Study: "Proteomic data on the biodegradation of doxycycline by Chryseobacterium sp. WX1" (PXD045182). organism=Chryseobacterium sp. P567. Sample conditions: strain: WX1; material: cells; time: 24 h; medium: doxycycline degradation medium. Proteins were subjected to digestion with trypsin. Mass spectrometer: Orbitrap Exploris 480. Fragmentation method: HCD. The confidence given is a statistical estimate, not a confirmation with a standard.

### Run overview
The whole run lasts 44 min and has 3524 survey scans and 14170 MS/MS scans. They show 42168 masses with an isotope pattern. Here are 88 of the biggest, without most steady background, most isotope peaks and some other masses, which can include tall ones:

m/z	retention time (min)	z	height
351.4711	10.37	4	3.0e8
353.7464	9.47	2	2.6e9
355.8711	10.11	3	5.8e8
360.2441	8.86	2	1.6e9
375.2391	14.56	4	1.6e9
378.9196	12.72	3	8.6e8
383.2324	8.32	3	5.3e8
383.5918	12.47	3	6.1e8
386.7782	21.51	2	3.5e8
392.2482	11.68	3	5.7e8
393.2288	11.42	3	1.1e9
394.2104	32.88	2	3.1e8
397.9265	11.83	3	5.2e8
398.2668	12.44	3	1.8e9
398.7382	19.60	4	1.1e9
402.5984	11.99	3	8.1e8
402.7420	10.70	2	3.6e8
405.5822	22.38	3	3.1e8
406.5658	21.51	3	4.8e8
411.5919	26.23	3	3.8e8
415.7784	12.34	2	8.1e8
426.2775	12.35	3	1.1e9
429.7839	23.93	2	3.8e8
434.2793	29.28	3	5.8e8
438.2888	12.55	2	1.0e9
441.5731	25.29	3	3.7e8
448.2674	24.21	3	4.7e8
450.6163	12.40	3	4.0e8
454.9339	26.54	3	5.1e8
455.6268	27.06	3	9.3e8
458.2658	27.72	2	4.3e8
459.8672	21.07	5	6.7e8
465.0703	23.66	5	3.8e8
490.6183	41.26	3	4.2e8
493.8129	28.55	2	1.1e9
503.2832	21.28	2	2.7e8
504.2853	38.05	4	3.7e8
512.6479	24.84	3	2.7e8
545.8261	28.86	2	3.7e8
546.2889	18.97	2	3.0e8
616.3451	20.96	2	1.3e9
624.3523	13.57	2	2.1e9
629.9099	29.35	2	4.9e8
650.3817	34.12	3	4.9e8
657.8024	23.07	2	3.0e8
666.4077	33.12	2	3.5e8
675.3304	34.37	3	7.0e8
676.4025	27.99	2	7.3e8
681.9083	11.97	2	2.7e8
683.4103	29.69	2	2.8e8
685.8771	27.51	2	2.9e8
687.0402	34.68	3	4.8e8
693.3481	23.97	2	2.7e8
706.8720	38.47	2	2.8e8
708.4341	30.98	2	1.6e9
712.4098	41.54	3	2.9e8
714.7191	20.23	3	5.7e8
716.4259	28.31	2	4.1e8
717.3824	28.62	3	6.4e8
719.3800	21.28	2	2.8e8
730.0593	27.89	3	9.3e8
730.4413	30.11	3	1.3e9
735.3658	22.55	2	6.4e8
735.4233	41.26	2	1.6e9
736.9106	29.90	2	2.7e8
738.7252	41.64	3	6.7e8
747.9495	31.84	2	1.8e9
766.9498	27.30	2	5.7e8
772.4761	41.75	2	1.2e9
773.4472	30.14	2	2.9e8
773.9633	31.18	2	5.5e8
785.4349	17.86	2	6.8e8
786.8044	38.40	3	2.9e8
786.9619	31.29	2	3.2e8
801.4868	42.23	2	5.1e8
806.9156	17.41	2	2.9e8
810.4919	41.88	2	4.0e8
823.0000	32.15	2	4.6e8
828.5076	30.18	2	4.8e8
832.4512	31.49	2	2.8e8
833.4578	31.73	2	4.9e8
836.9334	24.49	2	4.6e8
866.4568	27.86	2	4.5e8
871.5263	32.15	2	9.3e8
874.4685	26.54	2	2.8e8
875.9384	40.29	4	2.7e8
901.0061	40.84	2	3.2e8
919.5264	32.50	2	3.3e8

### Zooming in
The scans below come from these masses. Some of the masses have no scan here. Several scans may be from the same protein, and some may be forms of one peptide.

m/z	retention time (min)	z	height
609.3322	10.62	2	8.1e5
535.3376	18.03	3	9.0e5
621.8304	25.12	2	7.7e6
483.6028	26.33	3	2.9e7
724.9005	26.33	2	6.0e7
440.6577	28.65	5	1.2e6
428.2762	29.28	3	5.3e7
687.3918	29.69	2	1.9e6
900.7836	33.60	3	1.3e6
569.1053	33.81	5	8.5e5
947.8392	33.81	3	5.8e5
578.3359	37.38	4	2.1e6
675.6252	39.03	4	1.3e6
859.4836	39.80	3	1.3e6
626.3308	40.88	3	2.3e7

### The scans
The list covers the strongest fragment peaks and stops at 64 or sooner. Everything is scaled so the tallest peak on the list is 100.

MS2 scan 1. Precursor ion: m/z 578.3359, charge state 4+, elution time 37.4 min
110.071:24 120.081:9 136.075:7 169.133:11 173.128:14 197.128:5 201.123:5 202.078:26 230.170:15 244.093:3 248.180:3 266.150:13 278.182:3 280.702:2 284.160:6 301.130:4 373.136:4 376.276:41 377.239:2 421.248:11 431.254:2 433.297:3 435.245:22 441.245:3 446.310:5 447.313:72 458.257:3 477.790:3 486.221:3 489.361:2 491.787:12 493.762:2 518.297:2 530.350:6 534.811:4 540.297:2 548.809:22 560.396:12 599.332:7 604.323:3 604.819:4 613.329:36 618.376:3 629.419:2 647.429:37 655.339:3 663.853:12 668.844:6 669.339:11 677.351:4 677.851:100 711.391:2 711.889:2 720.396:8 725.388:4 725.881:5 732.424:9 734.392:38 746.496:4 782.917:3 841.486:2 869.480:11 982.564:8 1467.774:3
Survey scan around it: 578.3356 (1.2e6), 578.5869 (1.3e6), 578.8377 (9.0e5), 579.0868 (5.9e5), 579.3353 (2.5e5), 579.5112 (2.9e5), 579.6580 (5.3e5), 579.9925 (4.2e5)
Ion assignments: 376.276 [y1 +K[+229.1629]], 447.313 [y2 +A], 560.396 [y3 +L], 280.702 [y3^2+], 647.429 [y4 +S], 746.496 [y5 +V], 377.239 [b1 +[+229.1629]-F], 618.376 [b3 +LQ], 732.424 [b4 +N], 869.480 [b5 +H], 435.245 [b5^2+], 982.564 [b6 +L], 491.787 [b6^2+], 548.809 [b7^2+ +N], 613.329 [b8^2+ +E], 677.851 [b9^2+ +E], 1467.774 [b10 +L], 734.392 [b10^2+], 782.917 [b11^2+ +P], 629.419 [y4-18], 540.297 [b7-17^2+], 604.323 [b8-18^2+], 604.819 [b8-17^2+], 668.844 [b9-18^2+], 669.339 [b9-17^2+], 725.388 [b10-18^2+], 725.881 [b10-17^2+], 841.486 [a5], 169.133 [internal-PV-28], 173.128 [internal-SL-28], 197.128 [internal-PV], 201.123 [internal-SL], 244.093 [internal-NE], 266.150 [internal-PVS-18], 284.160 [internal-PVS], 373.136 [internal-NEE], 486.221 [internal-LNEE], 110.071 [imm(H)], 120.081 [imm(F)], 230.170 [whole tag]
Suggested sequence: [+229.1629]-FLQNHLNEELPVSLAK[+229.1629]
Conf.: 0.99
Source protein: a variant or close relative of DNA mismatch repair protein MutS (mutS, A0A411DS10, Chryseobacterium indologenes)

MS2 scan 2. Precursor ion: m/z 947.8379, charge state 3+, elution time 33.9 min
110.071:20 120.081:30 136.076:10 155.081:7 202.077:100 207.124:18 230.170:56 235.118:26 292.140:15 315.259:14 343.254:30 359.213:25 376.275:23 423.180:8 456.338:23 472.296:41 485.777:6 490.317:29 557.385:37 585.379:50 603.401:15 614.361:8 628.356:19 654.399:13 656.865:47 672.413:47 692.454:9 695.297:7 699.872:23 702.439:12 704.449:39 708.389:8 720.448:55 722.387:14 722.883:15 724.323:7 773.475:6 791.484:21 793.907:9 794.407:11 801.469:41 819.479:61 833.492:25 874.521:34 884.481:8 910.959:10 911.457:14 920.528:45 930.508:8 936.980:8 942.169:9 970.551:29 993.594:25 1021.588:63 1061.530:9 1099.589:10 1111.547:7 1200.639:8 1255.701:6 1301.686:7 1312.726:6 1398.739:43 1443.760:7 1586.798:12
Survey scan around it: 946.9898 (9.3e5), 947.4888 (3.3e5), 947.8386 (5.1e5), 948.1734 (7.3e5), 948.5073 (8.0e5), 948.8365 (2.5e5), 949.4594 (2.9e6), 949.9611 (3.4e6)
Ion assignments: 376.275 [y1 +K[+229.1629]], 490.317 [y2 +N], 603.401 [y3 +I], 704.449 [y4 +T], 833.492 [y5 +Q[+0.9840]], 970.551 [y6 +H], 485.777 [y6^2+], 1099.589 [y7 +E], 1200.639 [y8 +T], 1301.686 [y9 +T], 1398.739 [y10 +P], 699.872 [y10^2+], 1586.798 [y12 +GM], 793.907 [y12^2+], 910.959 [y14^2+ +PH], 1061.530 [y17^2+ +PGF], 343.254 [b1 +[+229.1629]-L], 456.338 [b2 +I], 557.385 [b3 +T], 720.448 [b4 +Y], 874.521 [b6 +PG], 1021.588 [b7 +F], 1255.701 [b9 +PH], 628.356 [b9^2+], 1312.726 [b10 +G], 656.865 [b10^2+], 1443.760 [b11 +M], 722.387 [b11^2+], 702.439 [b4-18], 1111.547 [b18-17^2+], 315.259 [a1], 692.454 [a4], 993.594 [a7], 942.169 [prec-17^3+], 155.081 [internal-PG], 207.124 [internal-PH-28], 235.118 [internal-PH], 292.140 [internal-PHG], 423.180 [internal-PHGM], 695.297 [internal-PTTEHQ[+0.9840]], 110.071 [imm(H)], 120.081 [imm(F)], 136.076 [imm(Y)], 230.170 [whole tag], 722.883 [b11^2+ M+1], 794.407 [y12^2+ M+1], 911.457 [y14^2+ M+1]
Suggested sequence: [+229.1629]-LITYPGFPHGMPTTEHQ[+0.9840]TINK[+229.1629]
Conf.: 0.99
Source protein: Alpha/beta hydrolase (QX233_04280, A0AAJ1R0Y1, Chryseobacterium gambrini)

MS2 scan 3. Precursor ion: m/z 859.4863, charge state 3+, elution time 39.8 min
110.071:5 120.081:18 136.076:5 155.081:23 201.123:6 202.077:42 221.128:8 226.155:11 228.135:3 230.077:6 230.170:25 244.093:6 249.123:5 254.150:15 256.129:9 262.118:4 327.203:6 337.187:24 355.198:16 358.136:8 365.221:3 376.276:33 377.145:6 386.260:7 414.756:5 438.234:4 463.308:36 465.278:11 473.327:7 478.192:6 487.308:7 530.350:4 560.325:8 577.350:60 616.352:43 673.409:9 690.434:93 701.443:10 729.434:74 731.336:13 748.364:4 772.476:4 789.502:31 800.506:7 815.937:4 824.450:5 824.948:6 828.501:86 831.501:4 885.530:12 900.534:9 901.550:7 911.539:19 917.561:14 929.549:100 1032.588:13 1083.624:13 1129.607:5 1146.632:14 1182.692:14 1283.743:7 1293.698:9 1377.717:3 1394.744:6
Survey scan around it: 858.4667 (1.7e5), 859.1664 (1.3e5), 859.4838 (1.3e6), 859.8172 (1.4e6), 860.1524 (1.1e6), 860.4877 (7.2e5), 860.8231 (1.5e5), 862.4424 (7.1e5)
Ion assignments: 376.276 [y1 +K[+229.1629]], 463.308 [y2 +S], 577.350 [y3 +N], 690.434 [y4 +L], 789.502 [y5 +V], 917.561 [y6 +Q], 1032.588 [y7 +D], 1146.632 [y8 +N], 1293.698 [y9 +F], 1394.744 [y10 +T], 824.450 [y13^2+ +PGV], 386.260 [b2 +[+229.1629]-GV], 487.308 [b3 +T], 616.352 [b4 +E], 729.434 [b5 +L], 828.501 [b6 +V], 929.549 [b7 +T], 1083.624 [b9 +PG], 1182.692 [b10 +V], 1283.743 [b11 +T], 560.325 [y3-17], 673.409 [y4-17], 772.476 [y5-17], 900.534 [y6-17], 1129.607 [y8-17], 1377.717 [y10-17], 815.937 [y13-17^2+], 911.539 [b7-18], 701.443 [a5], 800.506 [a6], 901.550 [a7], 155.081 [internal-PG], 201.123 [internal-VT], 221.128 [internal-TF-28], 228.135 [internal-QV], 230.077 [internal-ND], 244.093 [internal-DQ], 249.123 [internal-TF], 254.150 [internal-PGV], 256.129 [internal-TPG], 262.118 [internal-FN], 327.203 [internal-VLN], 355.198 [internal-VTPG], 358.136 [internal-NDQ], 377.145 [internal-FND], 478.192 [internal-TFND], 120.081 [imm(F)], 230.170 [whole tag], 824.948 [y13^2+ M+1]
Suggested sequence: [+229.1629]-GVTELVTPGVTFNDQVLNSK[+229.1629]
Conf.: 0.99
Source protein: DNA mismatch repair protein MutS (mutS, A0A411DS10, Chryseobacterium indologenes)

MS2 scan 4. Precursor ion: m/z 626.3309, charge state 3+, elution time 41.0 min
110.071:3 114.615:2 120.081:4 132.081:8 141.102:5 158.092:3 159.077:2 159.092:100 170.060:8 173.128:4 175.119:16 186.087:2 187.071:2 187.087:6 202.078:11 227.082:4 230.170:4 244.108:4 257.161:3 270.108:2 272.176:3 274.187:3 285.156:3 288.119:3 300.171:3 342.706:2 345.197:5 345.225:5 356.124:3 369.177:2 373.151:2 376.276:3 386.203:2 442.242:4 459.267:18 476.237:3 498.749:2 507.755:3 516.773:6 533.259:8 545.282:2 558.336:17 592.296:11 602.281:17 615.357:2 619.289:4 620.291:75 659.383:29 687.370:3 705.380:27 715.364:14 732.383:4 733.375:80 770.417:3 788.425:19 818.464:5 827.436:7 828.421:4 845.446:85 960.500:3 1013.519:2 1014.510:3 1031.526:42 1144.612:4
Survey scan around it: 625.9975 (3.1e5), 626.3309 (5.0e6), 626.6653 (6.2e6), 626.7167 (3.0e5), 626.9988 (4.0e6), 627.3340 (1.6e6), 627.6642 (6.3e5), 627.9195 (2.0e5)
Ion assignments: 175.119 [y1 +R], 274.187 [y2 +V], 345.225 [y3 +A], 459.267 [y4 +N], 558.336 [y5 +V], 659.383 [y6 +T], 788.425 [y7 +E], 845.446 [y8 +G], 1031.526 [y9 +W], 1144.612 [y10 +L], 345.197 [b1 +[+229.1629]-D], 476.237 [b2 +M], 533.259 [b3 +G], 620.291 [b4 +S], 733.375 [b5 +I], 158.092 [y1-17], 257.161 [y2-17], 442.242 [y4-17], 770.417 [y7-18], 386.203 [y7-17^2+], 827.436 [y8-18], 828.421 [y8-17], 1013.519 [y9-18], 507.755 [y9-17^2+], 602.281 [b4-18], 715.364 [b5-18], 592.296 [a4], 705.380 [a5], 159.077 [internal-GE-28], 186.087 [internal-NA], 187.071 [internal-GE], 244.108 [internal-WG], 270.108 [internal-GET-18], 272.176 [internal-LW-28], 285.156 [internal-VNA], 288.119 [internal-GET], 300.171 [internal-LW], 373.151 [internal-WGE], 159.092 [imm(W)], 230.170 [whole tag]
Suggested sequence: [+229.1629]-DMGSILWGETVNAVR
Conf.: 0.99
Source protein: Lipoyl synthase (lipA, A0A1Z3VXC1, Chryseobacterium indologenes)

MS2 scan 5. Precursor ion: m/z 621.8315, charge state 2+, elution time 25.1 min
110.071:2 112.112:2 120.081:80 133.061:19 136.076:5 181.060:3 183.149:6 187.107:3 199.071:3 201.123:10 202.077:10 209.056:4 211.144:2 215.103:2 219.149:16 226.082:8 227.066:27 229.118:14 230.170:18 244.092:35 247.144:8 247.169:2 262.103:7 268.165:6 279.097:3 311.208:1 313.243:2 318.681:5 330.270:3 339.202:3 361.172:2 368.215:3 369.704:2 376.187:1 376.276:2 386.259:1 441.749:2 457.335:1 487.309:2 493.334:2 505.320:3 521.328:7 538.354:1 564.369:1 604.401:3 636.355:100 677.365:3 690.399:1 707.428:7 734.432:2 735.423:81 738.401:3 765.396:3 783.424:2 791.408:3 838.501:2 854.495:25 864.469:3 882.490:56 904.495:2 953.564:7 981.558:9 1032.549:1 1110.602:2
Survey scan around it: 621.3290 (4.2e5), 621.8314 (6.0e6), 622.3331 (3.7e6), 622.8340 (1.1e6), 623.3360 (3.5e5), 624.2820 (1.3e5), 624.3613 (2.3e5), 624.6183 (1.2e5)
Ion assignments: 133.061 [y1 +N], 262.103 [y2 +E], 361.172 [y3 +V], 521.328 [b2 +K[+229.1629]Y], 636.355 [b3 +D], 735.423 [b4 +V], 368.215 [b4^2+], 882.490 [b5 +F], 441.749 [b5^2+], 981.558 [b6 +V], 1110.602 [b7 +E], 244.092 [y2-18], 330.270 [a1], 493.334 [a2], 707.428 [a4], 854.495 [a5], 953.564 [a6], 187.107 [internal-DV-28], 201.123 [internal-VE-28], 215.103 [internal-DV], 219.149 [internal-VF-28], 229.118 [internal-VE], 247.144 [internal-VF], 279.097 [internal-YD], 376.187 [internal-FVE], 120.081 [imm(F)], 136.076 [imm(Y)], 230.170 [whole tag]
Suggested sequence: K[+229.1629]YDVFVEN
Conf.: 0.80
Source protein: Acyl carrier protein (EU348_10525, A0A411DMK8, Chryseobacterium indologenes), if the peptide is right

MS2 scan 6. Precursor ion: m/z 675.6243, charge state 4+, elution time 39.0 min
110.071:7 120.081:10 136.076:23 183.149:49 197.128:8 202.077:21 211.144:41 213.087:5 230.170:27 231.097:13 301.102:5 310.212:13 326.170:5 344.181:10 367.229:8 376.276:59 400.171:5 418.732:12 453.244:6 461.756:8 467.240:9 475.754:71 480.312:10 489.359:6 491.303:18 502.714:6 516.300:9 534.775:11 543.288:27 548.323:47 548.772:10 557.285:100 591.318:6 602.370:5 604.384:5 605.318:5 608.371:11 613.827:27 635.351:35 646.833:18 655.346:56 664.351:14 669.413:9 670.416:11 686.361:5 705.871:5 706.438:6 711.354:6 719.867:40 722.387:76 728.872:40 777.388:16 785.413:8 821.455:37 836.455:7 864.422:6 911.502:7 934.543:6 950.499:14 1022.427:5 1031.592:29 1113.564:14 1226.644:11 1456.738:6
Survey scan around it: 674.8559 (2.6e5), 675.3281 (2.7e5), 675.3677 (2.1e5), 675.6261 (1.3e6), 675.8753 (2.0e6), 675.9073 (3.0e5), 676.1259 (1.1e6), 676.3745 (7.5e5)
Ion assignments: 376.276 [y1 +K[+229.1629]], 491.303 [y2 +D], 548.323 [y3 +G], 635.351 [y4 +S], 722.387 [y5 +S], 821.455 [y6 +V], 934.543 [y7 +I], 1031.592 [y8 +P], 516.300 [y8^2+], 367.229 [b1 +[+229.1629]-H], 480.312 [b2 +L], 608.371 [b3 +Q], 836.455 [b5 +NN], 418.732 [b5^2+], 950.499 [b6 +N], 475.754 [b6^2+], 1113.564 [b7 +Y], 557.285 [b7^2+], 1226.644 [b8 +L], 613.827 [b8^2+], 664.351 [b9^2+ +T], 1456.738 [b10 +E], 728.872 [b10^2+], 785.413 [b11^2+ +I], 467.240 [b6-17^2+], 548.772 [b7-17^2+], 605.318 [b8-17^2+], 655.346 [b9-18^2+], 719.867 [b10-18^2+], 183.149 [internal-PI-28], 197.128 [internal-VP], 211.144 [internal-PI], 213.087 [internal-TE-18], 231.097 [internal-TE], 310.212 [internal-IVP], 326.170 [internal-LTE-18], 344.181 [internal-LTE], 110.071 [imm(H)], 136.076 [imm(Y)], 230.170 [whole tag]
Suggested sequence: [+229.1629]-HLQNNNYLTEIVPIVSSGDK[+229.1629]
Conf.: 0.99
Source protein: Hydroxymethylbilane synthase (EU348_18135, A0A411DRJ4, Chryseobacterium indologenes)

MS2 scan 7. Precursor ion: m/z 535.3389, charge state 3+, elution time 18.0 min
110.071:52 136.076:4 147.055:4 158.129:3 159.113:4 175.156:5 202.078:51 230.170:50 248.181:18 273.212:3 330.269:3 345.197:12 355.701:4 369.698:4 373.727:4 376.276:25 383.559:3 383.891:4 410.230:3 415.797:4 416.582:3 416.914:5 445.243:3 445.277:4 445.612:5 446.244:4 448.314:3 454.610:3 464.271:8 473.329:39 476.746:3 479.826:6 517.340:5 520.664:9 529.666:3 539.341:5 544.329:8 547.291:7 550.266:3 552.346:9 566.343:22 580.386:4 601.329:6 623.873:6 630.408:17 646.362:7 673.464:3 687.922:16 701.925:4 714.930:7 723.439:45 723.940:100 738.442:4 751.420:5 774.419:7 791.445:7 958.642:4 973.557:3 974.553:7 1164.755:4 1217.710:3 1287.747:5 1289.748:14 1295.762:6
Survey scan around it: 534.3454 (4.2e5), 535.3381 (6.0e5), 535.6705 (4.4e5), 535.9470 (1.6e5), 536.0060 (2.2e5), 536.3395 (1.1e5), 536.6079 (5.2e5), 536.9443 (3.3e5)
Ion assignments: 376.276 [y1 +K[+229.1629]], 473.329 [y2 +P], 415.797 [y3^2+ +K[+229.1629]], 958.642 [y4 +Q], 479.826 [y4^2+], 630.408 [y7^2+ +TTV], 345.197 [b1 +[+229.1629]-D], 446.244 [b2 +T], 547.291 [b3 +T], 646.362 [b4 +V], 774.419 [b5 +Q], 566.343 [b6^2+ +K[+229.1629]], 529.666 [prec-17^3+], 230.170 [whole tag]
Suggested sequence: [+229.1629]-DTTVQK[+229.1629]PK[+229.1629]
Conf.: 0.99
Source protein: Lipoyl synthase (lipA, A0A1Z3VXC1, Chryseobacterium indologenes)

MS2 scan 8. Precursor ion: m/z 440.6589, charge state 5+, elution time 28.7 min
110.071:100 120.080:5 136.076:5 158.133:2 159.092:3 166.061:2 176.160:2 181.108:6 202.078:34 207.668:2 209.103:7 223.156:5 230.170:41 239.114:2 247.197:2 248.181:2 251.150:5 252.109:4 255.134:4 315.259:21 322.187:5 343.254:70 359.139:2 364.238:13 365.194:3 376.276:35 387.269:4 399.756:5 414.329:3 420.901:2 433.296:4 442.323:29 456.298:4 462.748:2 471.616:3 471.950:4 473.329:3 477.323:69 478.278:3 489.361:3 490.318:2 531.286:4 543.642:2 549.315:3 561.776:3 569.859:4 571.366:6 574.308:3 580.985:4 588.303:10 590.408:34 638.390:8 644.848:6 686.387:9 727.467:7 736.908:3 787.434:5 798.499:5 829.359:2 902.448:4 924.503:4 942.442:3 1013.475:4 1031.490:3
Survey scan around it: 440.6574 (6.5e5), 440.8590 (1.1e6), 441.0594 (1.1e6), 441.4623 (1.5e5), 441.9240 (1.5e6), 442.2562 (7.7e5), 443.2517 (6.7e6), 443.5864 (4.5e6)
Ion assignments: 376.276 [y1 +K[+229.1629]], 477.323 [y2 +T], 590.408 [y3 +I], 727.467 [y4 +H], 364.238 [y4^2+], 798.499 [y5 +A], 399.756 [y5^2+], 456.298 [y6^2+ +L], 569.859 [y8^2+ +NL], 638.390 [y9^2+ +H], 471.616 [y10^3+ +H], 543.642 [y12^3+ +DT], 343.254 [b1 +[+229.1629]-L], 442.323 [b2 +V], 571.366 [b3 +E], 686.387 [b4 +D], 787.434 [b5 +T], 924.503 [b6 +H], 462.748 [b6^2+], 531.286 [b7^2+ +H], 588.303 [b8^2+ +N], 644.848 [b9^2+ +L], 736.908 [b11^2+ +LA], 315.259 [a1], 414.329 [a2], 181.108 [internal-AH-28], 209.103 [internal-AH], 223.156 [internal-HI-28], 239.114 [internal-TH], 251.150 [internal-HI], 252.109 [internal-HN], 322.187 [internal-LAH], 365.194 [internal-HNL], 478.278 [internal-HNLL], 110.071 [imm(H)], 230.170 [whole tag], 471.950 [y10^3+ M+1]
Suggested sequence: [+229.1629]-LVEDTHHNLLAHITK[+229.1629]
Conf.: 0.99
Source protein: DNA mismatch repair protein MutS (mutS, A0A411DS10, Chryseobacterium indologenes)

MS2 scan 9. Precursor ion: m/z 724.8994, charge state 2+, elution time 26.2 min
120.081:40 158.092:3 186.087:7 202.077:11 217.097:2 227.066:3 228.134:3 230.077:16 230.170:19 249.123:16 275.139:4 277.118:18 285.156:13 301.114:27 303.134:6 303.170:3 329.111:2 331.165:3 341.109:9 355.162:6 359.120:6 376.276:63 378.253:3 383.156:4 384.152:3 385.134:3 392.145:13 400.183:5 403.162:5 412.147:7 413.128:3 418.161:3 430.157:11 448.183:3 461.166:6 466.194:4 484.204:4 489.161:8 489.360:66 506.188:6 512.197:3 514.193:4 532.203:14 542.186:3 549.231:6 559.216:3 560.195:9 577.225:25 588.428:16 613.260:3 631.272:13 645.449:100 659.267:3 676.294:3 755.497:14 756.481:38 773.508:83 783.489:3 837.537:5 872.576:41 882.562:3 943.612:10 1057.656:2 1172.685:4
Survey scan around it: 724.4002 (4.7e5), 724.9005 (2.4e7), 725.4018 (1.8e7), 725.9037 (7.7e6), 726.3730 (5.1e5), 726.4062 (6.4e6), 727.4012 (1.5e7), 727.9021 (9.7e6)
Ion assignments: 376.276 [y1 +K[+229.1629]], 489.360 [y2 +I], 588.428 [y3 +V], 645.449 [y4 +G], 773.508 [y5 +Q], 872.576 [y6 +V], 943.612 [y7 +A], 1057.656 [y8 +N], 1172.685 [y9 +D], 277.118 [b2 +FE], 392.145 [b3 +D], 506.188 [b4 +N], 577.225 [b5 +A], 676.294 [b6 +V], 756.481 [y5-17], 489.161 [b4-17], 559.216 [b5-18], 560.195 [b5-17], 659.267 [b6-17], 249.123 [a2], 549.231 [a5], 158.092 [internal-NA-28], 186.087 [internal-NA], 228.134 [internal-VQ], 230.077 [internal-DN], 285.156 [internal-NAV], 301.114 [internal-DNA], 341.109 [internal-EDN-18], 359.120 [internal-EDN], 400.183 [internal-DNAV], 430.157 [internal-EDNA], 120.081 [imm(F)], 230.170 [whole tag]
Suggested sequence: FEDNAVQGVIK[+229.1629]
Conf.: 0.99
Source protein: Small ribosomal subunit protein uS8 (rpsH, A0A1Z3W7J0, Chryseobacterium indologenes)

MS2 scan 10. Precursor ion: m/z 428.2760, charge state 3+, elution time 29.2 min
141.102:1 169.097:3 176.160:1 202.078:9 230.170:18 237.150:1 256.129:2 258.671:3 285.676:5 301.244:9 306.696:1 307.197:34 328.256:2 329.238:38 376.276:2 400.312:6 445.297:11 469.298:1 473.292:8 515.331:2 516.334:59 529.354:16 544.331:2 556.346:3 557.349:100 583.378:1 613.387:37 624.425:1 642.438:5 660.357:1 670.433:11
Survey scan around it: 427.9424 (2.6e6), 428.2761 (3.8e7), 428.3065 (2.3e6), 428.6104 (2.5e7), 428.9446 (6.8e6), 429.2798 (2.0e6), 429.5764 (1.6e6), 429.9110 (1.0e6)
Ion assignments: 376.276 [y1 +K[+229.1629]], 445.297 [y2 +S[-18.0106]], 516.334 [y3 +A], 258.671 [y3^2+], 613.387 [y4 +P], 307.197 [y4^2+], 329.238 [b1 +[+229.1629]-V], 557.349 [b3 +VE], 670.433 [b4 +I], 301.244 [a1], 400.312 [a2], 529.354 [a3], 642.438 [a4], 141.102 [internal-PA-28], 169.097 [internal-PA], 230.170 [whole tag]
Suggested sequence: [+229.1629]-VVEIPAS[-18.0106]K[+229.1629]
Conf.: 0.90
Source protein: Small ribosomal subunit protein uS8 (rpsH, A0A1Z3W7J0, Chryseobacterium indologenes)

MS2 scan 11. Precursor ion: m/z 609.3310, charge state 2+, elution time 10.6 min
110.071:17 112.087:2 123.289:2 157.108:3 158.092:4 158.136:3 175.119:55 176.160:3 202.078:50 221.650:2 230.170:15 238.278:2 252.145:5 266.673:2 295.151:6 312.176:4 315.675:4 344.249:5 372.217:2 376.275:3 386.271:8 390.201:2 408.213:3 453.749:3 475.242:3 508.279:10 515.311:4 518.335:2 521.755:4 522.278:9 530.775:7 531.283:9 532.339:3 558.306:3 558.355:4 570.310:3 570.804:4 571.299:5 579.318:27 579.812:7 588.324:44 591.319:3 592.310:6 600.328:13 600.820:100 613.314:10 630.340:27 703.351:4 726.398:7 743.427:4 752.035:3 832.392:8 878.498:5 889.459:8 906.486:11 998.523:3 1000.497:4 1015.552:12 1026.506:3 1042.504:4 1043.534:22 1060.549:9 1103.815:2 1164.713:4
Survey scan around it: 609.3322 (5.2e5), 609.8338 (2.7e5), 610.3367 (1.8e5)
Ion assignments: 175.119 [y1 +R], 312.176 [y2 +H], 475.242 [y3 +Y], 588.324 [y4 +L], 703.351 [y5 +D], 832.392 [y6 +E], 386.271 [b1 +[+229.1629]-R], 515.311 [b2 +E], 630.340 [b3 +D], 743.427 [b4 +L], 372.217 [b4^2+], 906.486 [b5 +Y], 453.749 [b5^2+], 1043.534 [b6 +H], 522.278 [b6^2+], 157.108 [y1-18], 158.092 [y1-17], 295.151 [y2-17], 570.310 [y4-18], 571.299 [y4-17], 613.314 [b3-17], 726.398 [b4-17], 889.459 [b5-17], 1026.506 [b6-17], 1015.552 [a6], 600.328 [prec-18^2+], 600.820 [prec-17^2+], 110.071 [imm(H)], 112.087 [imm(R-17)], 230.170 [whole tag]
Suggested sequence: [+229.1629]-REDLYHR
Conf.: 0.99
Source protein: Sigma-54-dependent Fis family transcriptional regulator (EU348_21545, A0A411DTI8, Chryseobacterium indologenes)

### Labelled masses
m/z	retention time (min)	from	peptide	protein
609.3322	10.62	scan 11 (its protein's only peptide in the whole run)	[+229.1629]-REDLYHR	Sigma-54-dependent Fis family transcriptional regulator (A0A411DTI8) (rests on one peptide)
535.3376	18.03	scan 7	[+229.1629]-DTTVQK[+229.1629]PK[+229.1629]	lipA
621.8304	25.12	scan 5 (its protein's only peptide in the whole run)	K[+229.1629]YDVFVEN (uncertain)	Acyl carrier protein (A0A411DMK8), if the peptide is right (rests on one peptide)
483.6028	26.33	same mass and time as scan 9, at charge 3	FEDNAVQGVIK[+229.1629]	rpsH
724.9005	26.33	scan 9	FEDNAVQGVIK[+229.1629]	rpsH
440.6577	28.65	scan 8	[+229.1629]-LVEDTHHNLLAHITK[+229.1629]	mutS
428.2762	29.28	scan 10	[+229.1629]-VVEIPAS[-18.0106]K[+229.1629]	rpsH
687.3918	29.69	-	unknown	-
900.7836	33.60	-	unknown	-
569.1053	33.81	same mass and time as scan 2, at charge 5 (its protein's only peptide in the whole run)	[+229.1629]-LITYPGFPHGMPTTEHQ[+0.9840]TINK[+229.1629]	Alpha/beta hydrolase (A0AAJ1R0Y1) (rests on one peptide)
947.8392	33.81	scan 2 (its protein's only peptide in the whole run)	[+229.1629]-LITYPGFPHGMPTTEHQ[+0.9840]TINK[+229.1629]	Alpha/beta hydrolase (A0AAJ1R0Y1) (rests on one peptide)
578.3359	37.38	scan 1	[+229.1629]-FLQNHLNEELPVSLAK[+229.1629]	a variant or close relative of mutS
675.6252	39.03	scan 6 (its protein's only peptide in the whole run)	[+229.1629]-HLQNNNYLTEIVPIVSSGDK[+229.1629]	Hydroxymethylbilane synthase (A0A411DRJ4) (rests on one peptide)
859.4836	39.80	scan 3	[+229.1629]-GVTELVTPGVTFNDQVLNSK[+229.1629]	mutS
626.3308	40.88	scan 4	[+229.1629]-DMGSILWGETVNAVR	lipA

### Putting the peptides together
- Scans 1, 3 and 8: 3 peptides of DNA mismatch repair protein MutS (mutS, A0A411DS10, Chryseobacterium indologenes) or of its close relatives.
- Scans 4 and 7: 2 peptides of Lipoyl synthase (lipA, A0A1Z3VXC1, Chryseobacterium indologenes). These scans cover residues 7-14 and 117-131 of its 288 residues.
- Scans 9 and 10: 2 peptides of Small ribosomal subunit protein uS8 (rpsH, A0A1Z3W7J0, Chryseobacterium indologenes). These scans cover residues 23-30 and 50-60 of its 132 residues.